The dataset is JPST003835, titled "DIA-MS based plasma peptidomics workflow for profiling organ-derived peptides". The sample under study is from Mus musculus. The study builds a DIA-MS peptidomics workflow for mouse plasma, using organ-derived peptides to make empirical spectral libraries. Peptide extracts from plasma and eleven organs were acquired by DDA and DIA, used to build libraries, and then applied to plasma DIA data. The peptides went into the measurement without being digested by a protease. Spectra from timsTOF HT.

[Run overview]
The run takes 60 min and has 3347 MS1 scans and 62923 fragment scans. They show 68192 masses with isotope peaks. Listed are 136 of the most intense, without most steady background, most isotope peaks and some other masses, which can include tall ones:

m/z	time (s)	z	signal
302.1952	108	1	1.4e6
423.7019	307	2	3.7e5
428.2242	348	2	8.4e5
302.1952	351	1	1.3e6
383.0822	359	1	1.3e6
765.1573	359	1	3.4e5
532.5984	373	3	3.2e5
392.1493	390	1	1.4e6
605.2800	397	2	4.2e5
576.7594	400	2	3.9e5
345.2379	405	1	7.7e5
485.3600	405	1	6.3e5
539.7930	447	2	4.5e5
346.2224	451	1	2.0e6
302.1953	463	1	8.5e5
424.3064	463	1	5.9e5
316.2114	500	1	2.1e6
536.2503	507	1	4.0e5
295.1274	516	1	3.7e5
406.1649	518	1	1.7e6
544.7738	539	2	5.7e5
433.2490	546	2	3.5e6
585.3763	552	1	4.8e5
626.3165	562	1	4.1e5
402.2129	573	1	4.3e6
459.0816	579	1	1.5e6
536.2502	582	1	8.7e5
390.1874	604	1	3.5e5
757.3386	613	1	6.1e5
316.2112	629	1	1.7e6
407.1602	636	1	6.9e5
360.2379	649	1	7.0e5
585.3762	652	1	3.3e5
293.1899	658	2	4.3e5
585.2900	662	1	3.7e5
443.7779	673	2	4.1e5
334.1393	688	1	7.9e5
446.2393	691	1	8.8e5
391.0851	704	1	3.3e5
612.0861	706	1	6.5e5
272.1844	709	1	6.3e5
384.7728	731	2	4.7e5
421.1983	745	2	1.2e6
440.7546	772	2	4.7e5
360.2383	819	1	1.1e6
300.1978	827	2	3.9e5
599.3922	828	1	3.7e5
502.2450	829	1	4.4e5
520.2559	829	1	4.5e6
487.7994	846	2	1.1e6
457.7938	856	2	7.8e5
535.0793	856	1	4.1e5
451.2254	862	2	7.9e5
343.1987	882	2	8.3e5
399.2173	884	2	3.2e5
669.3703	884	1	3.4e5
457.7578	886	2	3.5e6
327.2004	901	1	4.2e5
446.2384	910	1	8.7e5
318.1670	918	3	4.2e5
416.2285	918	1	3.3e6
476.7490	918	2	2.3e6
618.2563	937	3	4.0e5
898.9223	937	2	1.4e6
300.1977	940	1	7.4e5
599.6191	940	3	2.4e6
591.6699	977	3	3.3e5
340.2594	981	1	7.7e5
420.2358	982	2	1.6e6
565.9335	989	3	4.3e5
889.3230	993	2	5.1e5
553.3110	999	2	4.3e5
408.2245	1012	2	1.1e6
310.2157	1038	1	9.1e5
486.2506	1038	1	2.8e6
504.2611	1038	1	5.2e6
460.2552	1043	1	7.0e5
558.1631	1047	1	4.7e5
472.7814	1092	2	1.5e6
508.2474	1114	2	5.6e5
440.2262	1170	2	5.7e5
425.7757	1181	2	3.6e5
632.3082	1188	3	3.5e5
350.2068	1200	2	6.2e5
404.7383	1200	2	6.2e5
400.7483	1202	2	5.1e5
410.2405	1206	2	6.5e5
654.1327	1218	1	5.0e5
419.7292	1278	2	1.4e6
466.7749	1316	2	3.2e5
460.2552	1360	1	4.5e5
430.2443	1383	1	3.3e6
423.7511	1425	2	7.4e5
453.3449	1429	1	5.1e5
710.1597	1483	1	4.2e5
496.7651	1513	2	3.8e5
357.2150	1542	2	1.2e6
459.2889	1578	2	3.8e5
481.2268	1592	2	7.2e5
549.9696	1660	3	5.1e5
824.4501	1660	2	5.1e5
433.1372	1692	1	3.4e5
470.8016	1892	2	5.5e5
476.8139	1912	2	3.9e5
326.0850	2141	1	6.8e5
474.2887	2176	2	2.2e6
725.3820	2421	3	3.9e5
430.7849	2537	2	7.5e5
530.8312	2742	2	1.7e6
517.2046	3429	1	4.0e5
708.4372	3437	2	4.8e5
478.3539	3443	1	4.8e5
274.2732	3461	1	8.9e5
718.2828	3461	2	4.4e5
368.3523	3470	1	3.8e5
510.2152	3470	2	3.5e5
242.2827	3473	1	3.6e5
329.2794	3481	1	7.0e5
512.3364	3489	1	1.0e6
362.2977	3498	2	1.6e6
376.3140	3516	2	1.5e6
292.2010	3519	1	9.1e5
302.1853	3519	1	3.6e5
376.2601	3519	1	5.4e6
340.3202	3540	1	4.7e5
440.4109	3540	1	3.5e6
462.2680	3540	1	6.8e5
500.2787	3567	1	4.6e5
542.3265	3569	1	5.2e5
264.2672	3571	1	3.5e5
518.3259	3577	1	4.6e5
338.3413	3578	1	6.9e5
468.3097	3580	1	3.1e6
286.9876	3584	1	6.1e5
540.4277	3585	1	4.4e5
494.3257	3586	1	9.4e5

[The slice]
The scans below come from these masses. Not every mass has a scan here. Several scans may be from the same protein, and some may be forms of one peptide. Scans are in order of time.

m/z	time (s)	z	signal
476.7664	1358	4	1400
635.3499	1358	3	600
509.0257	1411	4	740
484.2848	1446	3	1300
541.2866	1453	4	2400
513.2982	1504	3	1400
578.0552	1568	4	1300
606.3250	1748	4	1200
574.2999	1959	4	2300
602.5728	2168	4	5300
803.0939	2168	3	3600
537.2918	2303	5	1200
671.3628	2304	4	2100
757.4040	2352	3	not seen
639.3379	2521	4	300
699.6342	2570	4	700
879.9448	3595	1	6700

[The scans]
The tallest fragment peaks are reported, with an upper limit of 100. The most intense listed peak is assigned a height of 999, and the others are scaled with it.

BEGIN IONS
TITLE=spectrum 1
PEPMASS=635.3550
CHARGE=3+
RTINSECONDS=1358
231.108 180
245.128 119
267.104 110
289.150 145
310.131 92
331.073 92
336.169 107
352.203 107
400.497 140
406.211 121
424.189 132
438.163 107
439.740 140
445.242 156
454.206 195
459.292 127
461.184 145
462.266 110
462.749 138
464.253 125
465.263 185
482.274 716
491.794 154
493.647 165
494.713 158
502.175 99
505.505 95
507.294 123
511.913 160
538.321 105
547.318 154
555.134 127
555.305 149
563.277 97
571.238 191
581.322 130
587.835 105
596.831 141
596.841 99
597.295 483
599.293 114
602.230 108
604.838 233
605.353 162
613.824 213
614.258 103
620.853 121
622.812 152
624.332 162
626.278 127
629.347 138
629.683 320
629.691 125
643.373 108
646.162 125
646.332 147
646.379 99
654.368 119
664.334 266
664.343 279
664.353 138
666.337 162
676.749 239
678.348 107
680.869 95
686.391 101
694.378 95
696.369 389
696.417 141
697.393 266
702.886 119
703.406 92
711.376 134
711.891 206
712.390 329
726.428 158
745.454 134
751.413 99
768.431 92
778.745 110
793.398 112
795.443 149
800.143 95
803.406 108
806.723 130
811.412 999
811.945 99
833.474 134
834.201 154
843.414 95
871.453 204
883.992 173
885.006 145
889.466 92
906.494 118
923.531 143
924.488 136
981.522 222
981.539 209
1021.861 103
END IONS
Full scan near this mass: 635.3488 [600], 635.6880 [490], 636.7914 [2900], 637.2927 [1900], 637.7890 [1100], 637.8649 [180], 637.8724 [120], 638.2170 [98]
Assigned peaks: {"336.169": "internal PTH", "406.211": "b7^2+", "445.242": "internal SPIF", "454.206": "b4", "462.266": "y8^2+", "462.749": "b8^2+", "464.253": "y4-H2O", "482.274": "y4", "538.321": "y10-H2O^2+", "547.318": "y10^2+", "555.305": "b10^2+", "597.295": "y5", "604.838": "b11^2+", "620.853": "y11^2+", "629.347": "precursor-H2O^3+", "629.683": "precursor-NH3^3+", "646.332": "b6-H2O", "654.368": "b12^2+", "664.343": "b6", "678.348": "y6-H2O", "696.369": "y6", "702.886": "b13-H2O^2+", "711.891": "b13^2+", "712.390": "b13^2+ M+1", "751.413": "b14-H2O^2+", "793.398": "b7-H2O", "795.443": "y7", "811.412": "b7", "833.474": "y15^2+", "883.992": "y16^2+", "906.494": "b8-H2O", "923.531": "y8", "924.488": "b8", "981.522": "b9"}
Peptide call: HTQSPIFLGKVVDPTHK
ID confidence: 99%
Lower-ranked matches: none in contention
Protein: Alpha-1-antitrypsin 1-1 (Serpina1a, P07758)

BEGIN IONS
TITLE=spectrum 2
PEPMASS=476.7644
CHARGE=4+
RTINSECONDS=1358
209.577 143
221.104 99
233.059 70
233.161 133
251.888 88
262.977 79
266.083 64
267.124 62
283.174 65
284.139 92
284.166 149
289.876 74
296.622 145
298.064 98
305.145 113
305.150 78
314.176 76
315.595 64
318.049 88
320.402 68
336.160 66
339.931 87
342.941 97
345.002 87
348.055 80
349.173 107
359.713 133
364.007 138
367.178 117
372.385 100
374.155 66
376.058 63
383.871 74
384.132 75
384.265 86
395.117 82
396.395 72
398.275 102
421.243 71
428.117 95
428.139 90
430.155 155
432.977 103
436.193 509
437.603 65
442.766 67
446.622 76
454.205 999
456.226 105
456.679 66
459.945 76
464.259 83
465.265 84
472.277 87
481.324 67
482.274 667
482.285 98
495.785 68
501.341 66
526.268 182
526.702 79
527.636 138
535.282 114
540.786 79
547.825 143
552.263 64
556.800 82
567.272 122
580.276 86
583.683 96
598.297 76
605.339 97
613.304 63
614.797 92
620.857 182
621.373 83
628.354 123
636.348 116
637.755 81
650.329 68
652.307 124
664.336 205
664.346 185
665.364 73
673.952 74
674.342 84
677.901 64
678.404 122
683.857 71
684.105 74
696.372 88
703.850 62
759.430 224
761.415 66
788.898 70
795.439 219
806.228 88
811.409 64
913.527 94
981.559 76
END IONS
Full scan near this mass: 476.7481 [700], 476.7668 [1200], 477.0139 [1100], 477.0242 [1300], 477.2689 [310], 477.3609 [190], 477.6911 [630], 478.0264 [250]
The same neutral mass as scan 1, in a different charge state and at about the same time. The peaks in common include that scan's b4, b6, b7, y4, y6, y7 and y11^2+.
Assigned peaks: {"221.104": "b2-H2O", "267.124": "b5-H2O^2+", "367.178": "b3", "384.265": "internal GKVV", "398.275": "internal LGKV", "436.193": "b4-H2O", "454.205": "b4", "464.259": "y4-H2O", "482.274": "y4", "580.276": "y5-NH3", "620.857": "y11^2+", "636.348": "a6", "664.346": "b6", "696.372": "y6", "795.439": "y7", "811.409": "b7"}
Peptide call: HTQSPIFLGKVVDPTHK
ID confidence: 90%
Lower-ranked matches: none in contention
Protein: Alpha-1-antitrypsin 1-1 (Serpina1a, P07758)

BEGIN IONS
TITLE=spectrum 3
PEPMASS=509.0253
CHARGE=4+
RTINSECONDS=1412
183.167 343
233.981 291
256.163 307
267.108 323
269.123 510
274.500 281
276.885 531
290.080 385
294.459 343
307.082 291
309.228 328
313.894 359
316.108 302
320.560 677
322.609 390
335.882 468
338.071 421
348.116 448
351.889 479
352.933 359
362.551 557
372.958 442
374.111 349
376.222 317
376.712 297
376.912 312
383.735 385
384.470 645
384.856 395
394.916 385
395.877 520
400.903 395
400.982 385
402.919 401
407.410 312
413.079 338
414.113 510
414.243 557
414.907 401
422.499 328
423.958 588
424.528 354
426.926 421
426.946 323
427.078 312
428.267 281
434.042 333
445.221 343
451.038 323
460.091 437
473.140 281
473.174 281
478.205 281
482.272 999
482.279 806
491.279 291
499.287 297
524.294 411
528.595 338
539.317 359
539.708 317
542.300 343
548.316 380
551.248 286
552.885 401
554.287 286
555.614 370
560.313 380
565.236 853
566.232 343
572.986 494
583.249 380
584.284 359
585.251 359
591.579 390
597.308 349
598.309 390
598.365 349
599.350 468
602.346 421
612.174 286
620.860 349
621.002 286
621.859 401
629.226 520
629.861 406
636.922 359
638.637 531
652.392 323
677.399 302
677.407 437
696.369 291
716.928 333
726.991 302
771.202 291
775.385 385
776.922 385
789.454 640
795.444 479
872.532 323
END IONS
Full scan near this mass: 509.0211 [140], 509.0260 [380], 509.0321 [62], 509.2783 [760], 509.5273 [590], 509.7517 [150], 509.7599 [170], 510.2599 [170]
Relative to scan 1, the neutral mass is about 129.03 Da heavier. Shared peaks include that scan's y4, y5, y6, y7 and y11^2+. Moved by the same mass: that scan's b4 to 583.249 (b5 here).
Assigned peaks: {"267.108": "b2", "414.243": "y11^3+", "478.205": "b4-H2O", "482.272": "y4", "565.236": "b5-H2O", "566.232": "b5-NH3", "583.249": "b5", "597.308": "y5", "620.860": "y11^2+", "677.399": "y12^2+", "696.369": "y6", "716.928": "y13-H2O^2+", "775.385": "b7-H2O", "795.444": "y7"}
Peptide call: EHTQSPIFLGKVVDPTHK
ID confidence: 90%
Lower-ranked matches: none in contention
Protein: Alpha-1-antitrypsin 1-1 (Serpina1a, P07758)

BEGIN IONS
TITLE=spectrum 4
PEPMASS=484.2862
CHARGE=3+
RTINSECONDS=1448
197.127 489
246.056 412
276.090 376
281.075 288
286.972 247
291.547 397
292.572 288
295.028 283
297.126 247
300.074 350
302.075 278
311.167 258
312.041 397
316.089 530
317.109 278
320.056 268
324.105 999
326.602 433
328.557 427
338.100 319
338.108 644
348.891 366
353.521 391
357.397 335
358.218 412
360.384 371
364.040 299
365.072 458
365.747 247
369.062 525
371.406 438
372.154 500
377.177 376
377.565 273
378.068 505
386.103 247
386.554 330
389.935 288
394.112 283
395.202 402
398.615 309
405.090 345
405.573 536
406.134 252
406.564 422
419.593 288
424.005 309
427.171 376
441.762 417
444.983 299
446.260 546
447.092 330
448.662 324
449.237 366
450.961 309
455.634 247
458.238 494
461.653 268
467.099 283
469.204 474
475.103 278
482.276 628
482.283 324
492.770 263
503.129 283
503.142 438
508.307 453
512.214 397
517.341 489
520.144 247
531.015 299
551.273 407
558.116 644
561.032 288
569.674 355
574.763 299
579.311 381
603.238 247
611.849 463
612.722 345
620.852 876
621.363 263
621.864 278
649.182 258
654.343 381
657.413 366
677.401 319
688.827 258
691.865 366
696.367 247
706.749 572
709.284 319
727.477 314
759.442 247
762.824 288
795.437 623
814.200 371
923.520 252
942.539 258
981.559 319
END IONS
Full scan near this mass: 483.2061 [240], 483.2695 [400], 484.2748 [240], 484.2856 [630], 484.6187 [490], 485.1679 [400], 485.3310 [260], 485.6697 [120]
Relative to scan 2, the neutral mass is about 453.19 Da lighter. Shared peaks include that scan's y4, y6, y7 and y11^2+. Moved by the same mass: that scan's b7 to 358.218 (b3 here).
Assigned peaks: {"358.218": "b3", "482.276": "y4", "611.849": "y11-H2O^2+", "620.852": "y11^2+", "677.401": "y12^2+", "696.367": "y6", "795.437": "y7", "923.520": "y8"}
Peptide call: PIFLGKVVDPTHK
ID confidence: 90%
Lower-ranked matches: none in contention
Protein: Alpha-1-antitrypsin 1-1 (Serpina1a, P07758)

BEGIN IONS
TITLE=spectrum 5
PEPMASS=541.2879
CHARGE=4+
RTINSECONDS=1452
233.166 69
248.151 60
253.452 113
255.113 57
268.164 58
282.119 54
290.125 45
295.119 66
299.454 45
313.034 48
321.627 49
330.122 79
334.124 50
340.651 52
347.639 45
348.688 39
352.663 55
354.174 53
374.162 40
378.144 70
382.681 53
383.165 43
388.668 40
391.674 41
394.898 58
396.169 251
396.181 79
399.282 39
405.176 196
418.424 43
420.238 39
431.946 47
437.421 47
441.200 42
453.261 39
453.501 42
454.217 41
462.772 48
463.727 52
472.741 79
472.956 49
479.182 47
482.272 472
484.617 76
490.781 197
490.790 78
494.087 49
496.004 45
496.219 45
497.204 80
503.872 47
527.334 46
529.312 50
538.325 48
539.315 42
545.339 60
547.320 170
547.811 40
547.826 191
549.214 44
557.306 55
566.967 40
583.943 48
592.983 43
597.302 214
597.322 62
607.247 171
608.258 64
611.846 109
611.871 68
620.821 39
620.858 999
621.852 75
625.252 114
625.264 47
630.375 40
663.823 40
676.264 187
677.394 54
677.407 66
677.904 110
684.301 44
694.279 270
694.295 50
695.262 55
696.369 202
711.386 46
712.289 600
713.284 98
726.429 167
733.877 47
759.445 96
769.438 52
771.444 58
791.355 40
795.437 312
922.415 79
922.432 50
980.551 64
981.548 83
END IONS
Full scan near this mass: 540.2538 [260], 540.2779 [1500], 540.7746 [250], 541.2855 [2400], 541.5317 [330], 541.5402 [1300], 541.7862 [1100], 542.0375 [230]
Relative to scan 3, this peptide measures about 129.05 Da heavier. Shared peaks include scan 3's y4, y5, y6, y7, y11^2+ and y12^2+. Shifted by that mass: scan 3's b5 to 712.289 (b6 here).
Assigned peaks: {"347.639": "b6-H2O^2+", "348.688": "y6^2+", "378.144": "b3-H2O", "396.169": "b7-H2O^2+", "405.176": "b7^2+", "453.261": "y8-H2O^2+", "479.182": "b4-H2O", "482.272": "y4", "490.781": "y9^2+", "496.219": "internal EHTQ", "497.204": "b4", "538.325": "y10-H2O^2+", "547.320": "y10^2+", "547.826": "y10^2+ M+1", "597.302": "y5", "607.247": "b5-H2O", "611.846": "y11-H2O^2+", "620.858": "y11^2+", "625.252": "b5", "677.394": "y12^2+", "694.279": "b6-H2O", "695.262": "b6-NH3", "696.369": "y6", "712.289": "b6", "733.877": "b13^2+", "769.438": "y14^2+", "795.437": "y7", "922.432": "b8", "980.551": "y9"}
Peptide call: EEHTQSPIFLGKVVDPTHK
ID confidence: 99%
Lower-ranked matches: none in contention
Protein: Alpha-1-antitrypsin 1-1 (Serpina1a, P07758)

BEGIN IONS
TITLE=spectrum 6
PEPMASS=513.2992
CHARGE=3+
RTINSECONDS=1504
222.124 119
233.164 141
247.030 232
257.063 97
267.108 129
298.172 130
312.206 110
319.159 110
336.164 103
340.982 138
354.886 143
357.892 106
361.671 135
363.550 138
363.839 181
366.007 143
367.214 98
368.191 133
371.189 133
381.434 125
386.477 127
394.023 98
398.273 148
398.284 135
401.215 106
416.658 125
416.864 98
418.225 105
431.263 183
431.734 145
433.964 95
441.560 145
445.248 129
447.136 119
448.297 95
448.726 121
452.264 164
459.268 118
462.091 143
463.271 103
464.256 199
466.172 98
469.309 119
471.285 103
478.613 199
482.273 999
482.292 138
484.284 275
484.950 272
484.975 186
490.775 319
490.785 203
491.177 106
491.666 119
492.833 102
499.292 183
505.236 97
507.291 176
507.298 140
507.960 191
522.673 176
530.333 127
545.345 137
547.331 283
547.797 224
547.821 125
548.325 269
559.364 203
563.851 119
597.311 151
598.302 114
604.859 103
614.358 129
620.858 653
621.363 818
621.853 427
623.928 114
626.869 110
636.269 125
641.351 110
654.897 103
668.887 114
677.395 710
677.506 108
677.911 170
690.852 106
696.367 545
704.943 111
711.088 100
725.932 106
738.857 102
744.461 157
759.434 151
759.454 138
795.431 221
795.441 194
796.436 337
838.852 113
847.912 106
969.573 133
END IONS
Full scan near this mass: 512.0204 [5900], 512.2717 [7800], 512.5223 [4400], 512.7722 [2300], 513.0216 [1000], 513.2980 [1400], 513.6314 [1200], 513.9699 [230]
Against scan 4, the neutral mass is about 87.04 Da heavier. The peaks in common include scan 4's y4, y6, y7, y11^2+ and y12^2+. Moved by the same mass: that scan's b3 to 445.248 (b4 here).
Assigned peaks: {"298.172": "b3", "367.214": "y3-H2O", "368.191": "y3-NH3", "431.263": "internal IFLG", "445.248": "b4", "464.256": "y4-H2O", "482.273": "y4", "484.284": "y13^3+", "490.775": "y9^2+", "507.291": "precursor-H2O^3+", "547.331": "y10^2+", "597.311": "y5", "620.858": "y11^2+", "621.363": "y11^2+ M+1", "668.887": "y12-NH3^2+", "677.395": "y12^2+", "696.367": "y6", "725.932": "y13^2+", "795.431": "y7"}
Peptide call: SPIFLGKVVDPTHK
ID confidence: 99%
Lower-ranked matches: none in contention
Protein: Alpha-1-antitrypsin 1-1 (Serpina1a, P07758)

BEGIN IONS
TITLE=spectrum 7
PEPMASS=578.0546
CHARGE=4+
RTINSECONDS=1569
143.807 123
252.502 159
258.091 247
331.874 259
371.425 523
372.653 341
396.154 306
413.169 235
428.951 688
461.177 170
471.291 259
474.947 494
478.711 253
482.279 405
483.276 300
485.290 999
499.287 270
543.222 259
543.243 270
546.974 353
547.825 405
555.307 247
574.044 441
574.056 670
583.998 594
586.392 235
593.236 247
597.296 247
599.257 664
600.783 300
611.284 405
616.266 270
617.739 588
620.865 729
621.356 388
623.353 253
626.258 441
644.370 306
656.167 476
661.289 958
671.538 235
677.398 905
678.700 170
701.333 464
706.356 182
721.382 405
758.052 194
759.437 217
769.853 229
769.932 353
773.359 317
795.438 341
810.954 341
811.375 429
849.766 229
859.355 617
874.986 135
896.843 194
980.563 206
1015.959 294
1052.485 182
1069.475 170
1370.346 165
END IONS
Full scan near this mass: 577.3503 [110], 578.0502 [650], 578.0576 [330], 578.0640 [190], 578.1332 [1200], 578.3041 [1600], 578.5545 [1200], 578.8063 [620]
Against scan 5, this peptide measures about 147.07 Da heavier. Shared peaks include that scan's y4, y5, y7, y9, y11^2+ and y12^2+. Shifted by that mass, divided by the ion's charge: scan 5's b6 to 859.355 (b7 here), b7^2+ to 478.711 (b8^2+ here), b8 to 1069.475 (b9 here).
Assigned peaks: {"396.154": "internal EEH", "478.711": "b8^2+", "482.279": "y4", "543.222": "b4", "597.296": "y5", "620.865": "y11^2+", "626.258": "b5-H2O", "677.398": "y12^2+", "721.382": "y19^3+", "795.438": "y7", "859.355": "b7", "874.986": "y16-H2O^2+", "980.563": "y9", "1052.485": "b9-NH3", "1069.475": "b9"}
Peptide call: FEEHTQSPIFLGKVVDPTHK
ID confidence: 90%
Lower-ranked matches: none in contention
Protein: Alpha-1-antitrypsin 1-1 (Serpina1a, P07758)

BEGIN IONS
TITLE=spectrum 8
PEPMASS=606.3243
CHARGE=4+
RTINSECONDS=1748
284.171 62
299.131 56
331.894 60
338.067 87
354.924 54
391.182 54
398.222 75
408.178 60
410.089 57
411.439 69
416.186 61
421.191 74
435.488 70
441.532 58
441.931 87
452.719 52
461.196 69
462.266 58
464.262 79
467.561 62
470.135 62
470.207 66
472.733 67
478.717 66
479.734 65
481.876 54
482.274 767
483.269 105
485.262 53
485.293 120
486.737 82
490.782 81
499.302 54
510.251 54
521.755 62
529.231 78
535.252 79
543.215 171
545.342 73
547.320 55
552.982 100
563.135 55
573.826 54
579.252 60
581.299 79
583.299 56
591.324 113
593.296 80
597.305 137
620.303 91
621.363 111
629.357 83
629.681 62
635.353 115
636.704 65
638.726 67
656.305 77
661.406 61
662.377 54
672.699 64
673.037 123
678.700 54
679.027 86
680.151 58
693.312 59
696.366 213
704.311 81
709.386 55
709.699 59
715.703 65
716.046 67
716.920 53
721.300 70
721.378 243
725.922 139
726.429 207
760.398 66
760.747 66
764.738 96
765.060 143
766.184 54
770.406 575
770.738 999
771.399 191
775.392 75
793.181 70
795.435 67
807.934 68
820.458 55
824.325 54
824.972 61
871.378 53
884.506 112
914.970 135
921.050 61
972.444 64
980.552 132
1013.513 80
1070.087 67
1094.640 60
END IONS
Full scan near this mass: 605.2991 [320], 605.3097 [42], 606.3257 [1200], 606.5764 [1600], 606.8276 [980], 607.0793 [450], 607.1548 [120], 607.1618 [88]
Relative to scan 7, the neutral mass is about 113.08 Da heavier. Recurring here: scan 7's y4, y5, y7, y9 and y19^3+. Shifted by that mass, divided by the ion's charge: scan 7's b4 to 656.305 (b5 here), b7 to 972.444 (b8 here), b8^2+ to 535.252 (b9^2+ here).
Assigned peaks: {"284.171": "y2", "398.222": "y7^2+", "462.266": "y8^2+", "464.262": "y4-H2O", "482.274": "y4", "490.782": "y9^2+", "535.252": "b9^2+", "547.320": "y10^2+", "597.305": "y5", "635.353": "y17^3+", "656.305": "b5", "696.366": "y6", "716.920": "y13-H2O^2+", "721.378": "y19^3+", "725.922": "y13^2+", "726.429": "y13^2+ M+1", "770.406": "y20^3+", "770.738": "y20^3+ M+1", "795.435": "y7", "824.972": "y15-NH3^2+", "972.444": "b8", "980.552": "y9"}
Peptide call: IFEEHTQSPIFLGKVVDPTHK
ID confidence: 99%
Lower-ranked matches: none in contention
Protein: Alpha-1-antitrypsin 1-1 (Serpina1a, P07758)

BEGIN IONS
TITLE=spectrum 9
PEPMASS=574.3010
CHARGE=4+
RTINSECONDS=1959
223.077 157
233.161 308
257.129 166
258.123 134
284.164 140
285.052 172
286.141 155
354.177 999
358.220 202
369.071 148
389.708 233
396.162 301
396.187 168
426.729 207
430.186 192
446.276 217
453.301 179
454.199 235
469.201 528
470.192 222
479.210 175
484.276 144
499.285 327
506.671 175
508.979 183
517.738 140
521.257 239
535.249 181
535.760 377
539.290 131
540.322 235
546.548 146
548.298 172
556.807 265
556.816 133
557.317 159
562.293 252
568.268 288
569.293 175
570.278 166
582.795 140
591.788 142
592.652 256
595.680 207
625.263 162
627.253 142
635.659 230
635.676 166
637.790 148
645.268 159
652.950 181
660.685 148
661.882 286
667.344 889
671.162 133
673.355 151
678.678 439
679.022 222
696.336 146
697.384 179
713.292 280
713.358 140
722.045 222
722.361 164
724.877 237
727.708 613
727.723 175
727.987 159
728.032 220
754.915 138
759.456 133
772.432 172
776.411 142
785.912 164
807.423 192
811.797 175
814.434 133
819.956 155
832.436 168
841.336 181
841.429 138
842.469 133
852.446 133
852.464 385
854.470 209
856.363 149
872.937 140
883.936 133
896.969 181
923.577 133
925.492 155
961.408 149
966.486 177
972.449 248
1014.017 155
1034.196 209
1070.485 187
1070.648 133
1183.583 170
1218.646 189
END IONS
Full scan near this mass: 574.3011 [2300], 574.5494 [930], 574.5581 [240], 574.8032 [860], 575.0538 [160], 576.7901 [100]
Relative to scan 8, the neutral mass is about 128.09 Da lighter. Shared peaks include that scan's b8 and b9^2+. Shifted by that mass: scan 8's y4 to 354.177 (y3 here), y5 to 469.201 (y4 here), y6 to 568.268 (y5 here), y7 to 667.344 (y6 here), y9 to 852.464 (y8 here).
Assigned peaks: {"233.161": "a2", "257.129": "y2", "354.177": "y3", "389.708": "y7-NH3^2+", "426.729": "y8^2+", "446.276": "internal FLGK", "469.201": "y4", "535.249": "b9^2+", "548.298": "y10-NH3^2+", "556.807": "y10^2+", "568.268": "y5", "582.795": "b10-H2O^2+", "591.788": "b10^2+", "592.652": "y16^3+", "635.659": "y17^3+", "661.882": "y12^2+", "667.344": "y6", "678.678": "y18^3+", "713.358": "b12-NH3^2+", "727.708": "y19^3+", "814.434": "b14^2+", "819.956": "y15^2+", "852.464": "y8", "972.449": "b8"}
Peptide call: IFEEHTQSPIFLGKVVDPTH
ID confidence: 99%
Lower-ranked matches: none in contention
Protein: Alpha-1-antitrypsin 1-1 (Serpina1a, P07758)

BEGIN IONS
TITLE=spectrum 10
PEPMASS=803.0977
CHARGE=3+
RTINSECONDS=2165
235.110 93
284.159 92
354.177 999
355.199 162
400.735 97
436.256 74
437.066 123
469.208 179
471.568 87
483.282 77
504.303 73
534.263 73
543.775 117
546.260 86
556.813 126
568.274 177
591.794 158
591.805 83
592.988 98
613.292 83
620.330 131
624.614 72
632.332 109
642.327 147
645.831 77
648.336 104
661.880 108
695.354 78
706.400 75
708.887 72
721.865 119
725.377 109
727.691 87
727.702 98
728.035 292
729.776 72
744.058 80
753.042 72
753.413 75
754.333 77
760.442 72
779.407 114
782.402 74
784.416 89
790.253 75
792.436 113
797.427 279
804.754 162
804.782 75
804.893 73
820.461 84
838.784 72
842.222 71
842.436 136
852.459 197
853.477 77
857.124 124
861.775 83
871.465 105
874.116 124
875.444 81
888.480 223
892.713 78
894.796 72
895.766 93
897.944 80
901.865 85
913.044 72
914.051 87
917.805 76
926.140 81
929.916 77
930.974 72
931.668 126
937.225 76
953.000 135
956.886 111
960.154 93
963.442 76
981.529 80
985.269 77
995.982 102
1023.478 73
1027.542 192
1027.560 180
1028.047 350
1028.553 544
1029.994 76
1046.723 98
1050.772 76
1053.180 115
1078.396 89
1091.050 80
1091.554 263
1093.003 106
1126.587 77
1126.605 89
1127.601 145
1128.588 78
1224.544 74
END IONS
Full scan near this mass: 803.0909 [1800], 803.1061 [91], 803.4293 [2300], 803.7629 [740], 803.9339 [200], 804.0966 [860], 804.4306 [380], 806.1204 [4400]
Compared with scan 9, the neutral mass is about 113.10 Da heavier. The peaks in common include scan 9's y3, y4, y5, y8, y10^2+, y12^2+ and y19^3+. Shifted by that mass, divided by the ion's charge: scan 9's b9^2+ to 591.794 (b10^2+ here), b10^2+ to 648.336 (b11^2+ here), y8^2+ to 483.282 (y9^2+ here).
Assigned peaks: {"235.110": "y4^2+", "354.177": "y3", "469.208": "y4", "483.282": "y9^2+", "534.263": "b9-H2O^2+", "556.813": "y10^2+", "568.274": "y5", "591.794": "b10^2+", "632.332": "b5", "648.336": "b11^2+", "661.880": "y12^2+", "721.865": "b12^2+", "727.702": "y19^3+", "797.427": "precursor-NH3^3+", "852.459": "y8", "888.480": "y16^2+", "953.000": "y17^2+", "1027.560": "b18^2+", "1091.050": "y19^2+", "1126.605": "b20^2+"}
Peptide call: IIFEEHTQSPIFLGKVVDPTH
ID confidence: 99%
Lower-ranked matches: none in contention
Protein: Alpha-1-antitrypsin 1-1 (Serpina1a, P07758)

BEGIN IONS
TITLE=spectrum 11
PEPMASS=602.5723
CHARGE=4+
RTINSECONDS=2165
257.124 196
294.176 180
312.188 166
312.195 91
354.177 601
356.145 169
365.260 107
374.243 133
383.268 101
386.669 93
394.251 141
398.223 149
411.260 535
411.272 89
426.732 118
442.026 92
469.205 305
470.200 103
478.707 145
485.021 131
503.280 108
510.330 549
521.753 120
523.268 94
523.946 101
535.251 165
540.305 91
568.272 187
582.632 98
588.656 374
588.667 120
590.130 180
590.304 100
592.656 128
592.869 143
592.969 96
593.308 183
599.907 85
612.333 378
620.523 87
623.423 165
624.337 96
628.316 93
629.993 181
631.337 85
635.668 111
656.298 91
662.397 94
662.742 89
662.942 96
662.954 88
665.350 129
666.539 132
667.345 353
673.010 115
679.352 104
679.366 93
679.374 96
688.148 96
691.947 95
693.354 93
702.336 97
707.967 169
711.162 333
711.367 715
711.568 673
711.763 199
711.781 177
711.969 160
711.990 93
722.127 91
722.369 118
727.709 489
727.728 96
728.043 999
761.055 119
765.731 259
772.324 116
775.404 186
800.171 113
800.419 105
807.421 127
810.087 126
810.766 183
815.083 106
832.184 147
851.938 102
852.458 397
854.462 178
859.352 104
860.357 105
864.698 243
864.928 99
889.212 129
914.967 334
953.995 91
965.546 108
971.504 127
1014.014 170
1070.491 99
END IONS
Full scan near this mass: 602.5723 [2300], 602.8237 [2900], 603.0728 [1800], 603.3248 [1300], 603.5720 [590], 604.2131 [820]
The same neutral mass as scan 10, at another charge and at about the same time. Recurring here: scan 10's y3, y4, y5, y8 and y19^3+.
Assigned peaks: {"257.124": "y2", "354.177": "y3", "374.243": "b3", "398.223": "y7^2+", "426.732": "y8^2+", "469.205": "y4", "503.280": "b4", "568.272": "y5", "592.656": "y16^3+", "635.668": "y17^3+", "667.345": "y6", "727.709": "y19^3+", "728.043": "y19^3+ M+1", "852.458": "y8", "965.546": "y9"}
Peptide call: IIFEEHTQSPIFLGKVVDPTH
ID confidence: 99%
Lower-ranked matches: none in contention
Protein: Alpha-1-antitrypsin 1-1 (Serpina1a, P07758)

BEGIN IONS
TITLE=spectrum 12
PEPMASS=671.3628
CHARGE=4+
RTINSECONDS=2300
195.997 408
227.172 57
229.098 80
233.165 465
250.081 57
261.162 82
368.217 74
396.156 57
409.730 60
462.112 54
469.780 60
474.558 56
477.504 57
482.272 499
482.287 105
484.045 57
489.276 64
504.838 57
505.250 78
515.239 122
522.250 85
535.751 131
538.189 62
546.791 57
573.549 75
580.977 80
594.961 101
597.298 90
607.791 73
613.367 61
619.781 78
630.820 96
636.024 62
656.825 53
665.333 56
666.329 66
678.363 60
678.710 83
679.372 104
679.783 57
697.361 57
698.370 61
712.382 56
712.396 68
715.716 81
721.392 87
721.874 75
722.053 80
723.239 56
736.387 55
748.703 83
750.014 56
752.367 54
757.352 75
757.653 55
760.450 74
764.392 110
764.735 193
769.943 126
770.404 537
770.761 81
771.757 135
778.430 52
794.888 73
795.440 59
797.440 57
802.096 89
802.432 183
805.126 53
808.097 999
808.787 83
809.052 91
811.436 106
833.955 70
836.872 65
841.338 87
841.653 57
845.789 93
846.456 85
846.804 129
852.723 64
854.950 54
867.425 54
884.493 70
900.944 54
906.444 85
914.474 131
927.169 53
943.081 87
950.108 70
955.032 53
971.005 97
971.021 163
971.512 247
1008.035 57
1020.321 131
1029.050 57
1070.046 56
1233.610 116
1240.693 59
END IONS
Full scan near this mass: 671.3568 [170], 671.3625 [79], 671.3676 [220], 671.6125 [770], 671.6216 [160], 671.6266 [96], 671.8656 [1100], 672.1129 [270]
Compared with scan 8, this peptide measures about 260.15 Da heavier. Recurring here: scan 8's y4, y5, y7, y19^3+ and y20^3+. Shifted by that mass, divided by the ion's charge: that scan's b9^2+ to 665.333 (b11^2+ here), y9 to 1240.693 (y11 here).
Assigned peaks: {"233.165": "a2", "261.162": "b2", "482.272": "y4", "597.298": "y5", "607.791": "b10-H2O^2+", "656.825": "b11-NH3^2+", "665.333": "b11^2+", "678.363": "y18^3+", "721.392": "y19^3+", "721.874": "b12^2+", "760.450": "y14-H2O^2+", "770.404": "y20^3+", "795.440": "y7", "808.097": "y21^3+", "845.789": "y22^3+", "1008.035": "y18-H2O^2+", "1240.693": "y11"}
Peptide call: FIIFEEHTQSPIFLGKVVDPTHK
ID confidence: 90%
Lower-ranked matches: none in contention
Protein: Alpha-1-antitrypsin 1-1 (Serpina1a, P07758)

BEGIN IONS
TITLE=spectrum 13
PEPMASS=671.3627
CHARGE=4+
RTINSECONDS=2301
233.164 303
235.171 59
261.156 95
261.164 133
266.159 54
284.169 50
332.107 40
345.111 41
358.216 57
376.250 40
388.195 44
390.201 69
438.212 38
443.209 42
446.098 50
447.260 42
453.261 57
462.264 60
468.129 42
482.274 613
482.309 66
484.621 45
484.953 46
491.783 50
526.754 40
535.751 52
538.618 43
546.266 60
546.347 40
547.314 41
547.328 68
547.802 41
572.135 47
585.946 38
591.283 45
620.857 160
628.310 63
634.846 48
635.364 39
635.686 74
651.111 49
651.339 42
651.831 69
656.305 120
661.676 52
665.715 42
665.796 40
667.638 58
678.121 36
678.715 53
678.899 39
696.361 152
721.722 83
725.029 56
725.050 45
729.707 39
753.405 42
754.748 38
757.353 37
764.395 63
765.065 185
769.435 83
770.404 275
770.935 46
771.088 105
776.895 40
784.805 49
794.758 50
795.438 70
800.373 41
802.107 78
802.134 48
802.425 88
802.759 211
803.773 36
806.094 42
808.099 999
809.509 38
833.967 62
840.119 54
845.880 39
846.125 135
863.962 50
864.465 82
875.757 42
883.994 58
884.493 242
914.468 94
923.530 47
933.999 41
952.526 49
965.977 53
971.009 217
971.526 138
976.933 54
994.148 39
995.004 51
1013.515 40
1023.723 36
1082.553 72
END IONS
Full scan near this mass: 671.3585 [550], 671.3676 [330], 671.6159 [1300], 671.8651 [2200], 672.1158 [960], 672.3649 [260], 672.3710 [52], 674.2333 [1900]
The same precursor as scan 12 and at about the same time. Shared peaks include that scan's b2, y4, y7, y20^3+ and y21^3+.
Assigned peaks: {"233.164": "a2", "261.156": "b2", "284.169": "y2", "390.201": "internal IFE", "453.261": "y8-H2O^2+", "462.264": "y8^2+", "482.274": "y4", "547.328": "y10^2+", "620.857": "y11^2+", "696.361": "y6", "769.435": "y14^2+", "770.404": "y20^3+", "795.438": "y7", "808.099": "y21^3+", "846.125": "b22^3+", "883.994": "y16^2+", "923.530": "y8", "952.526": "y17^2+"}
Peptide call: FIIFEEHTQSPIFLGKVVDPTHK
ID confidence: 99%
Lower-ranked matches: none in contention
Protein: Alpha-1-antitrypsin 1-1 (Serpina1a, P07758)

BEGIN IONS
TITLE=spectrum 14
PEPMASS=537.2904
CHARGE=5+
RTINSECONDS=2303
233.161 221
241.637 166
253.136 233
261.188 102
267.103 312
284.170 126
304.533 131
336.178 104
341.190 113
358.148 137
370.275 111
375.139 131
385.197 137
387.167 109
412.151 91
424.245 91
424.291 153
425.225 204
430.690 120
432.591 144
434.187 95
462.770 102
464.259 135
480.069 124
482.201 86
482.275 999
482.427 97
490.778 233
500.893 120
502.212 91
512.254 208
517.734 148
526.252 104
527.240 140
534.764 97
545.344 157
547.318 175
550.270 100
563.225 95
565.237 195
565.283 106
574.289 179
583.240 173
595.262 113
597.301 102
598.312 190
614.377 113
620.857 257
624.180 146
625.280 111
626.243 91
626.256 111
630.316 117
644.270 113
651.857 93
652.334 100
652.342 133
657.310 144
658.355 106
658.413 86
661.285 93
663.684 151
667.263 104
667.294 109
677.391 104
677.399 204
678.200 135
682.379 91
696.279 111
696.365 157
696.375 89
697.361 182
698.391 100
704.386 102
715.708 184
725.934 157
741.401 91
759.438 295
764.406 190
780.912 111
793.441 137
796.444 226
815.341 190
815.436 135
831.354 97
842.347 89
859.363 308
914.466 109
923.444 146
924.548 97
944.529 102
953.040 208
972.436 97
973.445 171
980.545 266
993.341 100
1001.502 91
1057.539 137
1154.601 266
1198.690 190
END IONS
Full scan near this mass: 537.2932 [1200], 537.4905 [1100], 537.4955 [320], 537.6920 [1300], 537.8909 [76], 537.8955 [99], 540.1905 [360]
The same neutral mass as scan 13, in a different charge state and at about the same time. Recurring here: scan 13's y2, y4, y6, y10^2+ and y11^2+.
Assigned peaks: {"233.161": "a2", "241.637": "y4^2+", "284.170": "y2", "464.259": "y4-H2O", "482.275": "y4", "490.778": "y9^2+", "547.318": "y10^2+", "597.301": "y5", "620.857": "y11^2+", "677.399": "y12^2+", "696.365": "y6", "725.934": "y13^2+", "980.545": "y9"}
Peptide call: FIIFEEHTQSPIFLGKVVDPTHK
ID confidence: 90%
Lower-ranked matches: none in contention
Protein: Alpha-1-antitrypsin 1-1 (Serpina1a, P07758)

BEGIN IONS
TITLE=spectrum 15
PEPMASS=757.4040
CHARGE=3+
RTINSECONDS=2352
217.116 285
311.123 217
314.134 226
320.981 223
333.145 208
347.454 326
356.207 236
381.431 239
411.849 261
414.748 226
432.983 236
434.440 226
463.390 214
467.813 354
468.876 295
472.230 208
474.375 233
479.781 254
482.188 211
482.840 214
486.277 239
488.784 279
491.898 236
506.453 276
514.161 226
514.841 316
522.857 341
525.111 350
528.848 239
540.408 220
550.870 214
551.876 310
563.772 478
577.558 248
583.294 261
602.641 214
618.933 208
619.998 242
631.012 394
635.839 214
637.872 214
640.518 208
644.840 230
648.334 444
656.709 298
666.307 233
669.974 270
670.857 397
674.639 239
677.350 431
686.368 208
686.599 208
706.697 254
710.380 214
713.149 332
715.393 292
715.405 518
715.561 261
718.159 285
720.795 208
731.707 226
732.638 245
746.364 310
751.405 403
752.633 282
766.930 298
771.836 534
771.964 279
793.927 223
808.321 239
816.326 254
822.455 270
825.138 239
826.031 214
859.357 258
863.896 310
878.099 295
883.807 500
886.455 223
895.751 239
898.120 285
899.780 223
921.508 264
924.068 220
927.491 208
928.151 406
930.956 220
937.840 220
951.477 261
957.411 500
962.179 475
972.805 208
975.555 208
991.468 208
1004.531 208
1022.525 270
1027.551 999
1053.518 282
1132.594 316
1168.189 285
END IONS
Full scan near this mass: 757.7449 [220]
Compared with scan 10, the neutral mass is about 137.08 Da lighter. Shared peaks include that scan's b11^2+ and b18^2+. Shifted by that mass, divided by the ion's charge: that scan's y8 to 715.393 (y7 here), y9^2+ to 414.748 (y8^2+ here), y19^2+ to 1022.525 (y18^2+ here).
Assigned peaks: {"217.116": "y2", "314.134": "y3-H2O", "414.748": "y8^2+", "648.334": "b11^2+", "715.393": "y7", "751.405": "y14^2+", "975.555": "y9", "1022.525": "y18^2+", "1027.551": "b18^2+"}
Peptide call: IIFEEHTQSPIFLGKVVDPT
ID confidence: 90%
Lower-ranked matches: none in contention
Protein: Alpha-1-antitrypsin 1-1 (Serpina1a, P07758)

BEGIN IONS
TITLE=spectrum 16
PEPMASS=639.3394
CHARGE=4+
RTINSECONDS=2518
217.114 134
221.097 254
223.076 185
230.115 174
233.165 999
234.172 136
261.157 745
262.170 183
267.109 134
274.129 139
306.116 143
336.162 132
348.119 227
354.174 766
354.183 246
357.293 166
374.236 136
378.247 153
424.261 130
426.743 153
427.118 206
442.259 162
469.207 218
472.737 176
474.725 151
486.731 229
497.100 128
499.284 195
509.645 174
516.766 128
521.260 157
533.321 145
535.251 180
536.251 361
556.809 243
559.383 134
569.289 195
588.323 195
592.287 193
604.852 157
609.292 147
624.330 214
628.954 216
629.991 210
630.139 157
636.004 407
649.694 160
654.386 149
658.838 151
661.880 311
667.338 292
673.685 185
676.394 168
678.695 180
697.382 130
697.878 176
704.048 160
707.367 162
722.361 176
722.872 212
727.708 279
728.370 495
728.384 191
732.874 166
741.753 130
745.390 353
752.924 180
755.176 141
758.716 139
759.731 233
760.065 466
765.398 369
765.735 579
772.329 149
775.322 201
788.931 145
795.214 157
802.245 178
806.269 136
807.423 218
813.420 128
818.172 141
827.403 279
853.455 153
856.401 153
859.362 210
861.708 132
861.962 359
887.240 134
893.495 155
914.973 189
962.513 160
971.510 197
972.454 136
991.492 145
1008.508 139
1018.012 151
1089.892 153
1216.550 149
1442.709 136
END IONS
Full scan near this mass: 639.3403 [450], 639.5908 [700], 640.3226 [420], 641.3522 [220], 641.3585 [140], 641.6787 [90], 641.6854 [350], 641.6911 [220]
Compared with scan 14, this peptide measures about 128.09 Da lighter. Shifted by that mass, divided by the ion's charge: scan 14's y5 to 469.207 (y4 here), y11^2+ to 556.809 (y10^2+ here), y13^2+ to 661.880 (y12^2+ here).
Assigned peaks: {"233.165": "a2", "261.157": "b2", "336.162": "y3-H2O", "354.174": "y3", "469.207": "y4", "556.809": "y10^2+", "661.880": "y12^2+", "667.338": "y6", "727.708": "y19^3+", "765.398": "y20^3+", "765.735": "y20^3+ M+1", "1008.508": "y18-H2O^2+", "1442.709": "b12"}
Peptide call: FIIFEEHTQSPIFLGKVVDPTH
ID confidence: 90%
Lower-ranked matches: none in contention
Protein: Alpha-1-antitrypsin 1-1 (Serpina1a, P07758)

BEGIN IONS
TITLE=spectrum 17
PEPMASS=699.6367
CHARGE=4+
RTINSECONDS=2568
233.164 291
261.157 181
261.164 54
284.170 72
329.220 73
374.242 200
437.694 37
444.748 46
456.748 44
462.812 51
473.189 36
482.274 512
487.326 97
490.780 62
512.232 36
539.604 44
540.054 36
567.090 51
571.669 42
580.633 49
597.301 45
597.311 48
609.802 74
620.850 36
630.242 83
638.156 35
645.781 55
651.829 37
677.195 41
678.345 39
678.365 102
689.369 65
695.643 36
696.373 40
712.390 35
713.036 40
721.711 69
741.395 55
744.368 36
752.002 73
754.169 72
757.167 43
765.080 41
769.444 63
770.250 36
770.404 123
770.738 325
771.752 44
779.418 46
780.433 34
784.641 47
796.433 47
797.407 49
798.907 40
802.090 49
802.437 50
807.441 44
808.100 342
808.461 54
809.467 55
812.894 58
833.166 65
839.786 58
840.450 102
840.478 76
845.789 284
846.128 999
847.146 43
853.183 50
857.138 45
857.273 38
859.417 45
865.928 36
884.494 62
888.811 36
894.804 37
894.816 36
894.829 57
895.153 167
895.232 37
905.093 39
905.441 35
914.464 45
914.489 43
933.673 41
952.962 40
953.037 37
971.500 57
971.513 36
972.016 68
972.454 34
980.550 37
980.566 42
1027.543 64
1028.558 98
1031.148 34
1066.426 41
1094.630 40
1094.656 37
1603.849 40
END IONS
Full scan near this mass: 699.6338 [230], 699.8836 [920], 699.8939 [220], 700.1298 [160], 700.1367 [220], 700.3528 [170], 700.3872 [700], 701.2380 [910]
Compared with scan 12, the neutral mass is about 113.10 Da heavier. Recurring here: that scan's y4, y5, y18^3+, y20^3+, y21^3+ and y22^3+.
Assigned peaks: {"233.164": "a2", "261.157": "b2", "284.170": "y2", "374.242": "b3", "482.274": "y4", "487.326": "b4", "490.780": "y9^2+", "597.301": "y5", "620.850": "y11^2+", "678.365": "y18^3+", "696.373": "y6", "769.444": "y14^2+", "770.404": "y20^3+", "770.738": "y20^3+ M+1", "808.100": "y21^3+", "845.789": "y22^3+", "894.816": "y23^3+", "980.550": "y9"}
Peptide call: LFIIFEEHTQSPIFLGKVVDPTHK
ID confidence: 99%
Lower-ranked matches: none in contention
Protein: Alpha-1-antitrypsin 1-1 (Serpina1a, P07758)

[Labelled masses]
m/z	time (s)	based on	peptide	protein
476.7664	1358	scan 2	HTQSPIFLGKVVDPTHK	Serpina1a
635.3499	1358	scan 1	HTQSPIFLGKVVDPTHK	Serpina1a
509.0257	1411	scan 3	EHTQSPIFLGKVVDPTHK	Serpina1a
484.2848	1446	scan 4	PIFLGKVVDPTHK	Serpina1a
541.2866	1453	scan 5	EEHTQSPIFLGKVVDPTHK	Serpina1a
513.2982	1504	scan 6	SPIFLGKVVDPTHK	Serpina1a
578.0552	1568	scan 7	FEEHTQSPIFLGKVVDPTHK	Serpina1a
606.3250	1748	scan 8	IFEEHTQSPIFLGKVVDPTHK	Serpina1a
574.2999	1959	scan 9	IFEEHTQSPIFLGKVVDPTH	Serpina1a
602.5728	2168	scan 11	IIFEEHTQSPIFLGKVVDPTH	Serpina1a
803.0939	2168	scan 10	IIFEEHTQSPIFLGKVVDPTH	Serpina1a
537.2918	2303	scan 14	FIIFEEHTQSPIFLGKVVDPTHK	Serpina1a
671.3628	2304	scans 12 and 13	FIIFEEHTQSPIFLGKVVDPTHK	Serpina1a
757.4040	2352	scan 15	IIFEEHTQSPIFLGKVVDPT	Serpina1a
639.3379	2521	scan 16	FIIFEEHTQSPIFLGKVVDPTH	Serpina1a
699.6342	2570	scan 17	LFIIFEEHTQSPIFLGKVVDPTHK	Serpina1a
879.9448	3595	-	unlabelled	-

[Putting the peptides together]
- Scans 1, 2, 3, 4, 5, 6, 7, 8, 9, 10, 11, 12, 13, 14, 15, 16 and 17: 13 peptides of Alpha-1-antitrypsin 1-1 (Serpina1a, P07758). These scans cover residues 390-413 of its 413 residues.